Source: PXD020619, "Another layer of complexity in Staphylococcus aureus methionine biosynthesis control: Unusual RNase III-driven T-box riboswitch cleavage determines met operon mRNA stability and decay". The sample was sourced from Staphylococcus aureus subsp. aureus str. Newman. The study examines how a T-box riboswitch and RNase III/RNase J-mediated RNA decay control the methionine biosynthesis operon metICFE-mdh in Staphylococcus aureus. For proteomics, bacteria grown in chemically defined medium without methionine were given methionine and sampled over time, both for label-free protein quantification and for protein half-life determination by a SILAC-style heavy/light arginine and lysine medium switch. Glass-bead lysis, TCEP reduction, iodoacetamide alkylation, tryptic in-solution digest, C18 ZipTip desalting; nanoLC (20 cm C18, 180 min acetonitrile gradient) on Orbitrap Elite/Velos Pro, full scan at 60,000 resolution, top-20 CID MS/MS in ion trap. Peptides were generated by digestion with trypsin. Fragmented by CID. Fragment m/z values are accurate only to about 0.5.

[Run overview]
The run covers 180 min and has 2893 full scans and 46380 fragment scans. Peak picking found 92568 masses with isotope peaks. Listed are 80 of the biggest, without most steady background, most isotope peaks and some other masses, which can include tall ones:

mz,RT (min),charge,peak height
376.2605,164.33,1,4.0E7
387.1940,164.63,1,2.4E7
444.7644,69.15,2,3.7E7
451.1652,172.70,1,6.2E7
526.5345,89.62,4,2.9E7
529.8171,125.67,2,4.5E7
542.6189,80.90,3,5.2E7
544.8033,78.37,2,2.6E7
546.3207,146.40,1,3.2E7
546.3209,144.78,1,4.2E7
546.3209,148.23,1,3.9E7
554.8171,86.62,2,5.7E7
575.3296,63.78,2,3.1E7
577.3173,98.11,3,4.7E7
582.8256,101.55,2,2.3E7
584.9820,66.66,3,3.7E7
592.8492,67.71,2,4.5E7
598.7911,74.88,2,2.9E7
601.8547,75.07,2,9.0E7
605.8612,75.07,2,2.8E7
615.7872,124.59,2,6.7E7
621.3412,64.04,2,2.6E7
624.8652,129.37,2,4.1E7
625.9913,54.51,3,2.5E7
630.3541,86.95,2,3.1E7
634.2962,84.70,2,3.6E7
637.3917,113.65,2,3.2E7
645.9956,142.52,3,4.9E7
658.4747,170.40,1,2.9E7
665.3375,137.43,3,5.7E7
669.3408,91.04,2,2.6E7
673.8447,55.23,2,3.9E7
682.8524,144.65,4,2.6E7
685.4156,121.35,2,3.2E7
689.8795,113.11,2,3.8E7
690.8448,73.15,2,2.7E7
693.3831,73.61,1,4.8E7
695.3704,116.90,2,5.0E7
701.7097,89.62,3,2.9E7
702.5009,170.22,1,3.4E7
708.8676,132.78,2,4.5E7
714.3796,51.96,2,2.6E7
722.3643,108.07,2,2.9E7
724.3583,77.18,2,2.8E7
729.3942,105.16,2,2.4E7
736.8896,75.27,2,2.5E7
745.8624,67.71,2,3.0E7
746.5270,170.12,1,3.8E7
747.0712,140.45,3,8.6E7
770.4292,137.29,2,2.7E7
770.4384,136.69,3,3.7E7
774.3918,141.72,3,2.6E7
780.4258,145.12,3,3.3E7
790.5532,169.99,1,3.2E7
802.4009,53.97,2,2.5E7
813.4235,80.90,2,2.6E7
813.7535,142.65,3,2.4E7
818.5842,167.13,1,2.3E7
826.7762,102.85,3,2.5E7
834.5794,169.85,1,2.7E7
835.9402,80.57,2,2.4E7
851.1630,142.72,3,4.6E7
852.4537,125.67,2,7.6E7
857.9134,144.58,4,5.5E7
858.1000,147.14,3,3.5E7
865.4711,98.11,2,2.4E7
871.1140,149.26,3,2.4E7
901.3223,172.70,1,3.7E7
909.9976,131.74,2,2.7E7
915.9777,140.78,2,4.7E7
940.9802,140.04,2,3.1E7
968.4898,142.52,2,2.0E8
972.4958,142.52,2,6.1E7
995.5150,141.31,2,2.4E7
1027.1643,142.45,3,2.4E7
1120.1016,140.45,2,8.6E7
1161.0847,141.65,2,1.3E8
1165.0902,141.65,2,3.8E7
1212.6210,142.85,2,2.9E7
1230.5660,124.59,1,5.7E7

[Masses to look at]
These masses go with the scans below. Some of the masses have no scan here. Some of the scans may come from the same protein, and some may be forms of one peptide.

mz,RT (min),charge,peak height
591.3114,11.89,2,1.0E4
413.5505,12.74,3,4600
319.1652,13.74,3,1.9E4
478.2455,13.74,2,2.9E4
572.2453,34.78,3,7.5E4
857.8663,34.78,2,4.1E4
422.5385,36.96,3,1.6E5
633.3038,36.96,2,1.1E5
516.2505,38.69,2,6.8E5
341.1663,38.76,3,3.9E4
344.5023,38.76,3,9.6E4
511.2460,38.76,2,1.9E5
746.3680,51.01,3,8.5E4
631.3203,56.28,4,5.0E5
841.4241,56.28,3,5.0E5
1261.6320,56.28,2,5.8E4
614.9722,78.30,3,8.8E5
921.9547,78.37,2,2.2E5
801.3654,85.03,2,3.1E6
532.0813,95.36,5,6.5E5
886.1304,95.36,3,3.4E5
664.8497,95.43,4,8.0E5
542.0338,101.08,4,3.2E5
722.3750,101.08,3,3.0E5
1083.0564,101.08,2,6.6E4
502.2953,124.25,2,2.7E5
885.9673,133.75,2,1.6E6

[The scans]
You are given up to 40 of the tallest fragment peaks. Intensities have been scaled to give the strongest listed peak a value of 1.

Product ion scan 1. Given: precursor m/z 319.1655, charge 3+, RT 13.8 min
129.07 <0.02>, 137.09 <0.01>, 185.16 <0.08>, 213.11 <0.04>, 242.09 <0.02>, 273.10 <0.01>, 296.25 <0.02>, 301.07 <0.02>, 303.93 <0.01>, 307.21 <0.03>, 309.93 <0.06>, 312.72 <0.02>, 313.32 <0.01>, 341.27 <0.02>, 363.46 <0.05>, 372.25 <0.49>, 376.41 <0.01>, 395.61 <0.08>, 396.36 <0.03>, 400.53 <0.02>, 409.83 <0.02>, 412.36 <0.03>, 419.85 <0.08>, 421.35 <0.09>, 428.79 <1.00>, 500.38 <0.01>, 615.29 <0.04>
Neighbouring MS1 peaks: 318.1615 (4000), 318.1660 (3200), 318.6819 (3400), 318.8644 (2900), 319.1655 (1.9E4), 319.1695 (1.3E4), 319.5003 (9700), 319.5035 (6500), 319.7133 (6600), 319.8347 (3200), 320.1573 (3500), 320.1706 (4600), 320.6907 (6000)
Annotated peaks: 185.16 a2+, 213.11 b2+, 372.25 y6++, 419.85 y7-H2O++, 428.79 y7++, 615.29 y5+
Shortlist:
  VLKSEQDH (0.95)

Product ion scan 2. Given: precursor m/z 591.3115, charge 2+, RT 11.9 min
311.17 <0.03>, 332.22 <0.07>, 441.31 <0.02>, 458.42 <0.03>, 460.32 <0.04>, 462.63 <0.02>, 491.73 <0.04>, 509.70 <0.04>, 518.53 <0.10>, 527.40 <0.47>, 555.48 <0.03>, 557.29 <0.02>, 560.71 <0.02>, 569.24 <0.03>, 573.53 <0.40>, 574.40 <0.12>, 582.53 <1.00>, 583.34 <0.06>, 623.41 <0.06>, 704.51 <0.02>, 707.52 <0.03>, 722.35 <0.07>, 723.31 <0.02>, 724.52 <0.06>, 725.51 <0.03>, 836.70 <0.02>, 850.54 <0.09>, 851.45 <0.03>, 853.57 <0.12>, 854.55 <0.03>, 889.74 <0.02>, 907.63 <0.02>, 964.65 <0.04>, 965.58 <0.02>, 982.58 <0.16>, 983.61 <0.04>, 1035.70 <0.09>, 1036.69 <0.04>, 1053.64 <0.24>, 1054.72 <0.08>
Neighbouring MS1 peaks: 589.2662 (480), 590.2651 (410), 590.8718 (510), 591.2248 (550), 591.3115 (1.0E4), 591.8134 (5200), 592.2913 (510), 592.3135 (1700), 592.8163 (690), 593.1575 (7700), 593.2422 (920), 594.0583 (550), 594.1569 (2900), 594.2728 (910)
Annotated peaks: 311.17 b3-H2O+, 332.22 y3+, 441.31 b4-NH3+, 458.42 b4+, 460.32 y4+, 518.53 b9++ or y9-H2O++, 527.40 y9++, 582.53 p-H2O++, 623.41 y5+, 704.51 b6-H2O+, 707.52 y6-NH3+, 722.35 b6+, 723.31 b6+ isotope, 724.52 y6+, 725.51 y6+ isotope, 850.54 b7+, 851.45 b7+ isotope, 853.57 y7+, 854.55 y7+ isotope, 907.63 b8+, 964.65 y8-H2O+, 982.58 y8+, 983.61 y8+ isotope, 1035.70 b9+, 1053.64 y9+, 1054.72 y9+ isotope
Shortlist:
  KAEETYKGQK (0.99)

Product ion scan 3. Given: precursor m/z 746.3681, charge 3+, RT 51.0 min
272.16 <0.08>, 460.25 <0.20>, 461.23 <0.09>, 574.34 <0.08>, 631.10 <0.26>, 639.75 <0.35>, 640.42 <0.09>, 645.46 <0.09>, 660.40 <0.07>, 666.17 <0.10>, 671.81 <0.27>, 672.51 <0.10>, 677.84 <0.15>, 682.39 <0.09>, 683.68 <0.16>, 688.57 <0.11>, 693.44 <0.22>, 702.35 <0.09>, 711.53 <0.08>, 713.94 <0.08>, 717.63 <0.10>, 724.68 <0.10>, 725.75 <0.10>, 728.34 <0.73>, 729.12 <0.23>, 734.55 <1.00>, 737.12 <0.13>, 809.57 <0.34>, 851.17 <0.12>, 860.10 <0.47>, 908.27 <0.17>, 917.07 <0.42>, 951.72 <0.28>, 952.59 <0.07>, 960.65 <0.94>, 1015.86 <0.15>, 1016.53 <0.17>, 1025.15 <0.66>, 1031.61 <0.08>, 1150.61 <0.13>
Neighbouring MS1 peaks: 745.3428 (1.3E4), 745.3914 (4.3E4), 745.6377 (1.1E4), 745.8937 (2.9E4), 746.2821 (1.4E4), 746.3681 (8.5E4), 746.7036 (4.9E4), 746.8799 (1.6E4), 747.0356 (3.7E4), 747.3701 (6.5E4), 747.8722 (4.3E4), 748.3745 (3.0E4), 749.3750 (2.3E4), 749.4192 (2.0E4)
Annotated peaks: 272.16 y5++, 631.10 y11++, 640.42 y6-H2O+, 683.68 y18+++, 688.57 y12++, 711.53 y19-H2O+++, 717.63 y19+++, 734.55 b7+, 809.57 y14++, 851.17 y15-H2O++, 860.10 y15++, 917.07 y16++, 951.72 y17-H2O++, 960.65 y17++, 1025.15 y18++
Shortlist:
  STESNTNQDTNTTK(cam)DVIALK (0.25)
  STESNTNQDTNTTKD(cam)VIALK (0.05)

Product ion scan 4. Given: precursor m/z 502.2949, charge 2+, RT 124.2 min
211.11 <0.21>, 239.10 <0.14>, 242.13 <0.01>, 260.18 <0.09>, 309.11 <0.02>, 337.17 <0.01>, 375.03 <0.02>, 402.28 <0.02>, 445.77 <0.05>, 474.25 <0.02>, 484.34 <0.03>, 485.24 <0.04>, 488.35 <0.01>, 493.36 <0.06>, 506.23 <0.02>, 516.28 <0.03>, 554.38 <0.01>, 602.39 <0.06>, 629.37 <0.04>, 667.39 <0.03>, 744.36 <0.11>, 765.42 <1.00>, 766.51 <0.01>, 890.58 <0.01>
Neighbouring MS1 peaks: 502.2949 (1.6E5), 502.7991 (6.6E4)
Annotated peaks: none made
Shortlist: none found

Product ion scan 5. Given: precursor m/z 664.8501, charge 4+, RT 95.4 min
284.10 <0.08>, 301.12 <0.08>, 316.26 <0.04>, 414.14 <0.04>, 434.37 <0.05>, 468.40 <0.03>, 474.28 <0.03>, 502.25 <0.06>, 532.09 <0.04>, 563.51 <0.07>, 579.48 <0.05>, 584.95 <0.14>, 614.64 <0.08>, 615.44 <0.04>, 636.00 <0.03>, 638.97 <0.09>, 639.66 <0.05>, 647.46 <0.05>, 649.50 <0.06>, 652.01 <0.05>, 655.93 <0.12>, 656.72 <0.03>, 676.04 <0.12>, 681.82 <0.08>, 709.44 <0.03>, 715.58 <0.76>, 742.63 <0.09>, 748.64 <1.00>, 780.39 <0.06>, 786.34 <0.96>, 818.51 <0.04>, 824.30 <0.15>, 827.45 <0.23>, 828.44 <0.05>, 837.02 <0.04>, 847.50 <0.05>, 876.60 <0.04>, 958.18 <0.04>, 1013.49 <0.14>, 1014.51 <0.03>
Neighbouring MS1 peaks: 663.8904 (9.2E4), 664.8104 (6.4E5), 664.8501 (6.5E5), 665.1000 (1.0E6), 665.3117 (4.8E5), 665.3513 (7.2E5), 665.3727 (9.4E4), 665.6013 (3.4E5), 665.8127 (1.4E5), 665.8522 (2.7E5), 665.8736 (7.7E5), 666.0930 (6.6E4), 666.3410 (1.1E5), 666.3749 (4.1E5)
Annotated peaks: 301.12 b2+, 584.95 y15+++, 614.64 b5+, 676.04 y17-H2O+++, 742.63 b6+, 748.64 y19+++, 786.34 y20+++, 824.30 y21+++, 876.60 y15++, 958.18 y16++, 1013.49 y17-H2O++
Shortlist:
  WNIVTQYGTHIDAPIHFVENK(+8)R(+10) (0.99)

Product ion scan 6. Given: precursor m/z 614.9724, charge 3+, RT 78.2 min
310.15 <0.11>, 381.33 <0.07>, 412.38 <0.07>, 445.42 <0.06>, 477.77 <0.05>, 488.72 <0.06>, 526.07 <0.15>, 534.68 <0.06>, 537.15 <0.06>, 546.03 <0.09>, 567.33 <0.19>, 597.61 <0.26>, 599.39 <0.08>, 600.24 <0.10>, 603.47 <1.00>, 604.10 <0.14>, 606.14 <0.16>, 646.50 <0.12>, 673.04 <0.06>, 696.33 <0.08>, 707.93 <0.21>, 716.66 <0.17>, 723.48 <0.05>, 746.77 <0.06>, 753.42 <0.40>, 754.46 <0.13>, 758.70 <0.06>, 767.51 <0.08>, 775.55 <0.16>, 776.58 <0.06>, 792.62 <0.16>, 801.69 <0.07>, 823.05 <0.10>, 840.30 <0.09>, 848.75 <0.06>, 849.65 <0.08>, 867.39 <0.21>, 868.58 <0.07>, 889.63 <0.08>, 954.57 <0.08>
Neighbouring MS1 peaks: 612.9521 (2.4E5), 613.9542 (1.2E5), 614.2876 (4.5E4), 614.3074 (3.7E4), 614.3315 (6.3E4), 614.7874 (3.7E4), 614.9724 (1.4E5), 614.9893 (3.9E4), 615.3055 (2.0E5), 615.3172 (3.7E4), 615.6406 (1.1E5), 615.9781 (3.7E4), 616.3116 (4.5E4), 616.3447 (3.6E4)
Annotated peaks: 310.15 y2+, 381.33 y3+, 412.38 b4+, 445.42 b8++, 477.77 y8++, 488.72 b9++, 534.68 y9++, 546.03 b10++, 567.33 y4+, 599.39 y10++, 646.50 b6+, 673.04 y11++, 696.33 y5+, 716.66 y12++, 753.42 y6+, 754.46 y6+ isotope, 767.51 b14++, 775.55 b7+, 776.58 b7+ isotope, 792.62 y14-H2O++, 801.69 y14++, 840.30 b15-H2O++ or b15-NH3++, 867.39 y7+, 868.58 y7+ isotope, 889.63 b8+, 954.57 y8+
Shortlist:
  LKGISFENSNGEWAYK (0.99)

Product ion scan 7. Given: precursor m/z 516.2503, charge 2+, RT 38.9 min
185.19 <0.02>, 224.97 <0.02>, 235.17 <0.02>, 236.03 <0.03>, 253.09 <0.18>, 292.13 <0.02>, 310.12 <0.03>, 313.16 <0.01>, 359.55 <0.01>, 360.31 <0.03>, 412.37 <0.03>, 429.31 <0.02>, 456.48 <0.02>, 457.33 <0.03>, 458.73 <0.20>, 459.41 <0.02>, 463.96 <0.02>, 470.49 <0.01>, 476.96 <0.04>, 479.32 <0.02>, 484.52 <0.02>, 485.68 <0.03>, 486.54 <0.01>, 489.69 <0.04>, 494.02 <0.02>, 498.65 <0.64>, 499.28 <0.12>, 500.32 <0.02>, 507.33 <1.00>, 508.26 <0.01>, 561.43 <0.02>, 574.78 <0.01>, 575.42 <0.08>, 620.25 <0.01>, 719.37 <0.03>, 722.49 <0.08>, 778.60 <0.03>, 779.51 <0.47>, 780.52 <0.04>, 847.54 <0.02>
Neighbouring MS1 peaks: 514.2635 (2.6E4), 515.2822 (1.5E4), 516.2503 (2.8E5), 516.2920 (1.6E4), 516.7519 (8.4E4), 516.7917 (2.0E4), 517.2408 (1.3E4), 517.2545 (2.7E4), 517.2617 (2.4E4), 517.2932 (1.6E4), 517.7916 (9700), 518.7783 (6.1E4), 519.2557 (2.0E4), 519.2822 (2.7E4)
Annotated peaks: 185.19 y1+, 253.09 b2+, 310.12 b3+, 360.31 b6++, 412.37 y3+, 457.33 b4+, 458.73 y7++, 507.33 p-H2O++, 575.42 y4+, 719.37 b6+, 722.49 y5+, 779.51 y6+, 780.52 y6+ isotope
Shortlist:
  DHGFYVQR(+10) (0.99)

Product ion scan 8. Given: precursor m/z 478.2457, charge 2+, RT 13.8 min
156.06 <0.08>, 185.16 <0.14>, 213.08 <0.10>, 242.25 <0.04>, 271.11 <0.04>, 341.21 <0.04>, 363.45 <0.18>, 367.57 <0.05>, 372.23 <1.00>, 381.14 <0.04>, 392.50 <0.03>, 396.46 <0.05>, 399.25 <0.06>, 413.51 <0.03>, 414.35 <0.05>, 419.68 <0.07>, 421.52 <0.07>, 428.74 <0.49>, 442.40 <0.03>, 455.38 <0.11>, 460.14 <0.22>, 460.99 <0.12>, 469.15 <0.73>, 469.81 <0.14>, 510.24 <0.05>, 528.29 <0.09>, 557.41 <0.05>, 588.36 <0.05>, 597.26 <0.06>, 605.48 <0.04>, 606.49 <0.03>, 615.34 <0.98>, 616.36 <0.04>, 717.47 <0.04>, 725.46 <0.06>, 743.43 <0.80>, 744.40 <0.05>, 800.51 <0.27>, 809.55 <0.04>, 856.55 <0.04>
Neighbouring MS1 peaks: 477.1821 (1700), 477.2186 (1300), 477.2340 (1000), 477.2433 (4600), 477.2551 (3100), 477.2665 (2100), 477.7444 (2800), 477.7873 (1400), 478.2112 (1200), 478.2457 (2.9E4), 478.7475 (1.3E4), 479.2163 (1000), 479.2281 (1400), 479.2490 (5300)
Same neutral mass as scan 1, in a different charge state and at about the same time. Recurring here: scan 1's b2+, y5+, y6++ and y7++.
Annotated peaks: 156.06 y1+, 185.16 a2+, 213.08 b2+, 271.11 y2+, 341.21 b3+, 363.45 y6-H2O++, 372.23 y6++, 381.14 y3-H2O+, 399.25 y3+, 428.74 y7++, 469.15 p-H2O++, 510.24 y4-H2O+, 528.29 y4+, 557.41 b5+, 597.26 y5-H2O+, 615.34 y5+, 616.36 y5+ isotope, 725.46 y6-H2O+, 743.43 y6+, 744.40 y6+ isotope, 800.51 b7+, 856.55 y7+
Shortlist:
  VLKSEQDH (0.99)

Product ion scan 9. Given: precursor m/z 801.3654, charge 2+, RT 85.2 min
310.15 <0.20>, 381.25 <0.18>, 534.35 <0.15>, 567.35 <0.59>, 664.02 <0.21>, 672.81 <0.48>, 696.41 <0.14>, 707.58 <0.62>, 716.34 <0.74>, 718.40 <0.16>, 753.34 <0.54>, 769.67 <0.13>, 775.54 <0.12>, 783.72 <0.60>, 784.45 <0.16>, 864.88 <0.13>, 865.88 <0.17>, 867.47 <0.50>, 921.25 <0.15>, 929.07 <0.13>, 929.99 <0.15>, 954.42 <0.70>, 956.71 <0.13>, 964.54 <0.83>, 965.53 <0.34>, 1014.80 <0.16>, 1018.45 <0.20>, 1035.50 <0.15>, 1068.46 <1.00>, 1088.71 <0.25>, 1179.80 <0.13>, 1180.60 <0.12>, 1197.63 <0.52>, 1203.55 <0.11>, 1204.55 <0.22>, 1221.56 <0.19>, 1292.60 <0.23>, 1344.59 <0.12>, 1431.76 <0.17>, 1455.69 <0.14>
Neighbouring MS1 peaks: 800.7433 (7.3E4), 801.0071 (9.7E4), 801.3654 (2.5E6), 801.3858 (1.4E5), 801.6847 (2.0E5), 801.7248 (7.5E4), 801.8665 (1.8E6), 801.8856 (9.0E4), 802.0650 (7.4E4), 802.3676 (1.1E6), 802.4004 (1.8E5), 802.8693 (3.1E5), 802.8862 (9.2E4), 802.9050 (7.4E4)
Against scan 6, this peptide measures about 241.18 Da lighter. The peaks in common include scan 6's y3+, y4+, y5+, y6+, y7+, y8+, y11++ and y12++. Shifted by that mass: that scan's b7+ to 534.35 (b5+ here).
Annotated peaks: 310.15 y2+, 381.25 y3+, 534.35 b5+, 567.35 y4+, 664.02 y11-H2O++, 672.81 y11++, 696.41 y5+, 716.34 y12++, 718.40 b7-NH3+, 753.34 y6+, 867.47 y7+, 954.42 y8+, 1018.45 b10-NH3+, 1035.50 b10+, 1068.46 y9+, 1197.63 y10+, 1203.55 b11-H2O+, 1204.55 b11-NH3+, 1221.56 b11+, 1292.60 b12+, 1344.59 y11+, 1431.76 y12+, 1455.69 b13+
Shortlist:
  GISFENSNGEWAYK (0.99)

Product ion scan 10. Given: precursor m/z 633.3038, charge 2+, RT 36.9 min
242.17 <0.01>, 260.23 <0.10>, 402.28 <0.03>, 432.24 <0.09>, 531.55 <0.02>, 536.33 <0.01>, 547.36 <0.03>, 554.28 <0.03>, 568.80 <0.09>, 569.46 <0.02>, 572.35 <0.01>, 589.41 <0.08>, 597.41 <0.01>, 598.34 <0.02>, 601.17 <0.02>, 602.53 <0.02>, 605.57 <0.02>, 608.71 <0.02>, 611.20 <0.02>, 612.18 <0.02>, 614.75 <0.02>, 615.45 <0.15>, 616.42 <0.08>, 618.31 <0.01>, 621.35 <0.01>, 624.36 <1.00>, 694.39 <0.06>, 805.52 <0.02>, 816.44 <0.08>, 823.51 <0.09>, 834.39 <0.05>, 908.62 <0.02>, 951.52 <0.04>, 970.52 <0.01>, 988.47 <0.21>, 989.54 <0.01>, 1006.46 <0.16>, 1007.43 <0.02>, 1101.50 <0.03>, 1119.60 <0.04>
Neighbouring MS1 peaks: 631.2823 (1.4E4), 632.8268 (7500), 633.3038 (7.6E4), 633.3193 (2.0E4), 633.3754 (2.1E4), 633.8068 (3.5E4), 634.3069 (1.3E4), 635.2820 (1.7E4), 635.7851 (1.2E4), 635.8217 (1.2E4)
Annotated peaks: 260.23 y2+, 432.24 y4+, 531.55 y9-H2O++, 547.36 y5+, 554.28 b5-H2O+, 568.80 y10++, 572.35 b5+, 624.36 p-H2O++, 694.39 y6+, 805.52 y7-H2O+, 816.44 b7-H2O+, 823.51 y7+, 834.39 b7+, 951.52 y8+, 988.47 b9-H2O+, 989.54 b9-H2O+ isotope, 1006.46 b9+, 1007.43 b9+ isotope, 1101.50 b10-H2O+
Shortlist:
  EGQKEFDGDIK (0.99)

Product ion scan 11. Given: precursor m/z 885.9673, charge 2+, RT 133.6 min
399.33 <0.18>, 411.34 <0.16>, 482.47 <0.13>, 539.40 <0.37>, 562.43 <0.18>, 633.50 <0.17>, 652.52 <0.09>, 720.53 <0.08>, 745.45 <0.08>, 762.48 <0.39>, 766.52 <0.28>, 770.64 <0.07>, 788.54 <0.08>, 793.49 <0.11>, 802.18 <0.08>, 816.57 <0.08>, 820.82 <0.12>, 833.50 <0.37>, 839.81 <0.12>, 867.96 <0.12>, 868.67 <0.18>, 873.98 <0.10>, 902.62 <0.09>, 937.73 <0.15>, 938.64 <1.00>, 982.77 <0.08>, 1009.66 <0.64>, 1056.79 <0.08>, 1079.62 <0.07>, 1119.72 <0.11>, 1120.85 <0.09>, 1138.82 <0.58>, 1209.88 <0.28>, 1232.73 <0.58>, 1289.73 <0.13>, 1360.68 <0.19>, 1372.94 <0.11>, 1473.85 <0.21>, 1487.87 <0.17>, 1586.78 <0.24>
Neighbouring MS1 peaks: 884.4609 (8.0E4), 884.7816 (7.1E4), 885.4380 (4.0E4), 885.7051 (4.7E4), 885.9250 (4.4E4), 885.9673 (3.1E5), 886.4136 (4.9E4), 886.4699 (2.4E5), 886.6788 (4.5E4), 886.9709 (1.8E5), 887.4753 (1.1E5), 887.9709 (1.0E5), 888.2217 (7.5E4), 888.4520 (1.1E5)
Annotated peaks: none made
Shortlist: unassigned

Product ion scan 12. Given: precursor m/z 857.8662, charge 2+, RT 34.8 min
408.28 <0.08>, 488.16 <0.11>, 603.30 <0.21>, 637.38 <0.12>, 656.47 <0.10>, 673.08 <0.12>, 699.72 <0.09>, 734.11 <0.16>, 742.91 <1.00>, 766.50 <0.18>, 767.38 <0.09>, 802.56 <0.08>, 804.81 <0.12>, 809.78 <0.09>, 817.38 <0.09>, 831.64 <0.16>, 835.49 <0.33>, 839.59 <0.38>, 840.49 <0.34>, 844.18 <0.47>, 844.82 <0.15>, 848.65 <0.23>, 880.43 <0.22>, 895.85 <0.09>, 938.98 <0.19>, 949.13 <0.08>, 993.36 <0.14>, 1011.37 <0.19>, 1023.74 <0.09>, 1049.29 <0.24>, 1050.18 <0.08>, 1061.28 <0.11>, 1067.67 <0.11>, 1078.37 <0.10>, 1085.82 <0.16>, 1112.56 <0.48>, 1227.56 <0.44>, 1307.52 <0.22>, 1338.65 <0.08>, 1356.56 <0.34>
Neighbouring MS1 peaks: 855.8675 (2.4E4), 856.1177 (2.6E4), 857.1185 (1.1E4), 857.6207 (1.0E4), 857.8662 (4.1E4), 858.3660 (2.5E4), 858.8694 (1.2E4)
Annotated peaks: 408.28 y3+, 488.16 b4+, 603.30 b5+, 637.38 y5+, 742.91 y12++, 766.50 y6+, 767.38 y6+ isotope, 817.38 b7-H2O+, 835.49 b7+, 880.43 y7+, 993.36 y8-H2O+, 1011.37 y8+, 1078.37 b9+, 1112.56 y9+, 1227.56 y10+, 1307.52 b11+, 1338.65 y11-H2O+, 1356.56 y11+
Shortlist:
  TEKEDTMNENDNFK (0.99)

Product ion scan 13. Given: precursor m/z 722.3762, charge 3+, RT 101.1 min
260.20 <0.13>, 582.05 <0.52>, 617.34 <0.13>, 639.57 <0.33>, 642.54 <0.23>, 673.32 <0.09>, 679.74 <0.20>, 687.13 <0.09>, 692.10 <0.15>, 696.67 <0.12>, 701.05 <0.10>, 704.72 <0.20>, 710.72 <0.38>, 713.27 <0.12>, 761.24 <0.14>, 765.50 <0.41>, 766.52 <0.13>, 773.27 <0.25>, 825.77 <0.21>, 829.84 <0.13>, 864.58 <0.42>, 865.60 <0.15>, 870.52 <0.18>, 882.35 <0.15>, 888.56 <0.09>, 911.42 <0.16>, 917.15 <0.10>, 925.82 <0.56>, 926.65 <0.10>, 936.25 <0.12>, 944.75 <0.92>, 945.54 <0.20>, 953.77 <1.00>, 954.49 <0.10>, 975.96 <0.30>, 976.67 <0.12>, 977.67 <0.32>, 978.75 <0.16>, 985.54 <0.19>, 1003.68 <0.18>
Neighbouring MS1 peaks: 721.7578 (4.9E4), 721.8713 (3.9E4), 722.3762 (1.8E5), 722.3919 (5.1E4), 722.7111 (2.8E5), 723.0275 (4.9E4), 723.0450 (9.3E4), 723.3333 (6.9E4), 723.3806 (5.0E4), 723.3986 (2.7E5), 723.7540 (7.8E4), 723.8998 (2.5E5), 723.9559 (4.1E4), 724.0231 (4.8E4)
Annotated peaks: 260.20 y2+, 582.05 y10++, 639.57 y11++, 642.54 b11-H2O++, 679.74 y17+++, 692.10 b12-H2O++, 701.05 b12++, 761.24 y13++, 765.50 y6+, 766.52 y6+ isotope, 825.77 y14++, 864.58 y7+, 865.60 y7+ isotope, 870.52 b7-H2O+, 882.35 y15++, 888.56 b7+, 925.82 y16++, 944.75 b16-H2O++, 953.77 b16++, 977.67 y8+, 978.75 y8+ isotope, 985.54 b8-H2O+
Shortlist:
  EWSLEKDDGKLVYNIDLK (0.99)

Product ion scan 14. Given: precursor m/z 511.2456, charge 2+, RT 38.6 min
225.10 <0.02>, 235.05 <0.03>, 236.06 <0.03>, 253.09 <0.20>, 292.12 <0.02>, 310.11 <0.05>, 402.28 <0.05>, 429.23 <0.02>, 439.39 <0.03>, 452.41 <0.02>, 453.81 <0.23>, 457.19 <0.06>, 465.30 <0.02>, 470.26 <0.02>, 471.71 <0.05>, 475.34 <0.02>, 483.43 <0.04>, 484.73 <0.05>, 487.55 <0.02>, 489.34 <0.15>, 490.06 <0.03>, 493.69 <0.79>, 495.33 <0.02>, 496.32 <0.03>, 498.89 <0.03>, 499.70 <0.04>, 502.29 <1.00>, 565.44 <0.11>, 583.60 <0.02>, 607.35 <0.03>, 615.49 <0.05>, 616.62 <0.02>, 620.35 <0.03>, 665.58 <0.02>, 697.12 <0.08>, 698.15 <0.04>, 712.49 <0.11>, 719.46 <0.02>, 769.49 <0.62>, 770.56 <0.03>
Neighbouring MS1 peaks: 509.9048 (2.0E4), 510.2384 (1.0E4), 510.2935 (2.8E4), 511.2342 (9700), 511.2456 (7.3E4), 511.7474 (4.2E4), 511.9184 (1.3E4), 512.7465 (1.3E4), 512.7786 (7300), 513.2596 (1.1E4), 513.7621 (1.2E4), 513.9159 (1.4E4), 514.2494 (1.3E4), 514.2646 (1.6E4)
Against scan 7, this peptide measures about 10.01 Da lighter. The peaks in common include that scan's b2+, b3+, b4+ and b6+. Shifted by that mass, divided by the ion's charge: scan 7's y3+ to 402.28, y4+ to 565.44, y5+ to 712.49, y6+ to 769.49, y7++ to 453.81.
Annotated peaks: 225.10 a2+, 235.05 b2-H2O+, 253.09 b2+, 292.12 b3-H2O+, 310.11 b3+, 402.28 y3+, 429.23 a4+, 453.81 y7++, 457.19 b4+, 502.29 p-H2O++, 565.44 y4+, 620.35 b5+, 712.49 y5+, 719.46 b6+, 769.49 y6+, 770.56 y6+ isotope
Shortlist:
  DHGFYVQR (0.99)

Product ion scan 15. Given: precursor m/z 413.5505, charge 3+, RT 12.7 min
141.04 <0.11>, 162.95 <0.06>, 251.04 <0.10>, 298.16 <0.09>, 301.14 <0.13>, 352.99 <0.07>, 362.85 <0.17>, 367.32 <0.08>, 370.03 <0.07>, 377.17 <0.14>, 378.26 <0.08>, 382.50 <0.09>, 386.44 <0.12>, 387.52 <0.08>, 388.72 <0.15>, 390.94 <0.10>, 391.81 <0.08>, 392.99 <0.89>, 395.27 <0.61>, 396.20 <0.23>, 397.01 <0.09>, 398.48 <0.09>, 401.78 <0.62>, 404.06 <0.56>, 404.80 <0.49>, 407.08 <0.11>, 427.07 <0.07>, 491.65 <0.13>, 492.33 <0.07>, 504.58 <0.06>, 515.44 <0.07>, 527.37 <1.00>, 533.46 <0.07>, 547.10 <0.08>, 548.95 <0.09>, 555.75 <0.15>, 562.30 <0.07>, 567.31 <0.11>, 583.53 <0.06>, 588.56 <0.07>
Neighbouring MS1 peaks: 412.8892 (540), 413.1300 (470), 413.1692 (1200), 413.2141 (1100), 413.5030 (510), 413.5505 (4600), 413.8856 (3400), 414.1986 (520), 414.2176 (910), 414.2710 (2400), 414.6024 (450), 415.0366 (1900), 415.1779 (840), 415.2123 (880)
Annotated peaks: none made
Shortlist: unknown

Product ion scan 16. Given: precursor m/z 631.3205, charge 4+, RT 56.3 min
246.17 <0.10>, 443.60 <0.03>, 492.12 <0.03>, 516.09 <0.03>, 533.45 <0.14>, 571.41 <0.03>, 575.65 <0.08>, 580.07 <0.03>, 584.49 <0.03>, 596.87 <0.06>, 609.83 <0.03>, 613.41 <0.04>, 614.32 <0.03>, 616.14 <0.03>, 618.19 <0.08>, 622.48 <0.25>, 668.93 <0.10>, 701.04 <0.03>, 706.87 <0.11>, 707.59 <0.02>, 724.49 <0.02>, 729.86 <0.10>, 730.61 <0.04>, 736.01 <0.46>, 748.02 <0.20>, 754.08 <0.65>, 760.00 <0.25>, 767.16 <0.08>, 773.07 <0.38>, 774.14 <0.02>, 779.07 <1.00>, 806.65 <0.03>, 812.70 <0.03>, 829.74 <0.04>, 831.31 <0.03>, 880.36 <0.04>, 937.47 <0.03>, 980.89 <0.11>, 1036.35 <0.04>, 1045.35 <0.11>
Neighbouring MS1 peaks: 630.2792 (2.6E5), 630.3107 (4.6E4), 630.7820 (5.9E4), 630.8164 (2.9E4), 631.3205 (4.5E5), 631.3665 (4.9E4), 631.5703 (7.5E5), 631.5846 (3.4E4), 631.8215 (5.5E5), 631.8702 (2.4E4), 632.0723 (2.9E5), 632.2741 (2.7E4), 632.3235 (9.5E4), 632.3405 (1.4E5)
Annotated peaks: 246.17 y2+, 516.09 y14+++, 584.49 y5-H2O+, 596.87 b11++, 668.93 y18+++, 706.87 y19+++, 729.86 y20-H2O+++, 736.01 y20+++, 760.00 b21+++, 773.07 y14++ or y21-H2O+++, 779.07 y21+++
Shortlist:
  STESNTNQDTNTTKDVIALKDVK (0.90)

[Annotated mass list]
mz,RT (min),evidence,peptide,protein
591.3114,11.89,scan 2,KAEETYKGQK,Uncharacterized protein (A0A0H3K685)
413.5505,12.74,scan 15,unlabelled,-
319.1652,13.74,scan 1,VLKSEQDH,Uncharacterized protein (A0A0H3K685)
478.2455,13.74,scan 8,VLKSEQDH,Uncharacterized protein (A0A0H3K685)
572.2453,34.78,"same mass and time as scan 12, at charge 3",TEKEDTMNENDNFK,Uncharacterized protein (A0A0H3K685)
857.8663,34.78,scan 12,TEKEDTMNENDNFK,Uncharacterized protein (A0A0H3K685)
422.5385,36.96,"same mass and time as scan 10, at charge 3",EGQKEFDGDIK,Uncharacterized protein (A0A0H3K685)
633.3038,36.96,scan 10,EGQKEFDGDIK,Uncharacterized protein (A0A0H3K685)
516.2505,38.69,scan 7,DHGFYVQR(+10),Uncharacterized protein (A0A0H3K6W6)
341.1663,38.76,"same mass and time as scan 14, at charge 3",DHGFYVQR,Uncharacterized protein (A0A0H3K6W6)
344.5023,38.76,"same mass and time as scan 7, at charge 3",DHGFYVQR(+10),Uncharacterized protein (A0A0H3K6W6)
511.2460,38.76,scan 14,DHGFYVQR,Uncharacterized protein (A0A0H3K6W6)
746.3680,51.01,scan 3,STESNTNQDTNTTK(cam)DVIALK (only a guess),"Uncharacterized protein (A0A0H3K685), if the peptide is right"
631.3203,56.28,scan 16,STESNTNQDTNTTKDVIALKDVK,Uncharacterized protein (A0A0H3K685)
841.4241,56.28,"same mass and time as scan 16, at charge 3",STESNTNQDTNTTKDVIALKDVK,Uncharacterized protein (A0A0H3K685)
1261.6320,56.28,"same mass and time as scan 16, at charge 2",STESNTNQDTNTTKDVIALKDVK,Uncharacterized protein (A0A0H3K685)
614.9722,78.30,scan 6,LKGISFENSNGEWAYK,Uncharacterized protein (A0A0H3K685)
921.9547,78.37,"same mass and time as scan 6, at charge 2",LKGISFENSNGEWAYK,Uncharacterized protein (A0A0H3K685)
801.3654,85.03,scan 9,GISFENSNGEWAYK,Uncharacterized protein (A0A0H3K685)
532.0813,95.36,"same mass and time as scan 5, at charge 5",WNIVTQYGTHIDAPIHFVENK(+8)R(+10),Uncharacterized protein (A0A0H3K6W6)
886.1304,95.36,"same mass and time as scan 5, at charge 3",WNIVTQYGTHIDAPIHFVENK(+8)R(+10),Uncharacterized protein (A0A0H3K6W6)
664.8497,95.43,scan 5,WNIVTQYGTHIDAPIHFVENK(+8)R(+10),Uncharacterized protein (A0A0H3K6W6)
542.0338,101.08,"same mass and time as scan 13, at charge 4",EWSLEKDDGKLVYNIDLK,Uncharacterized protein (A0A0H3K685)
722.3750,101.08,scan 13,EWSLEKDDGKLVYNIDLK,Uncharacterized protein (A0A0H3K685)
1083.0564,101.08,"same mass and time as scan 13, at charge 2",EWSLEKDDGKLVYNIDLK,Uncharacterized protein (A0A0H3K685)
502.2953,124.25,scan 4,unlabelled,-
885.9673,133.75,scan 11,unlabelled,-

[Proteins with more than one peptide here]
- Scans 1, 2, 6, 8, 9, 10, 12, 13 and 16: 8 peptides of Uncharacterized protein (NWMN_0364, A0A0H3K685). These scans cover residues 30-52, 61-86, 112-125, 138-166 and 183-190 of its 190 residues. Scan 3 may belong here too.
- Scans 5, 7 and 14: 2 peptides of Uncharacterized protein (NWMN_0347, A0A0H3K6W6). These scans cover residues 48-77 of its 250 residues.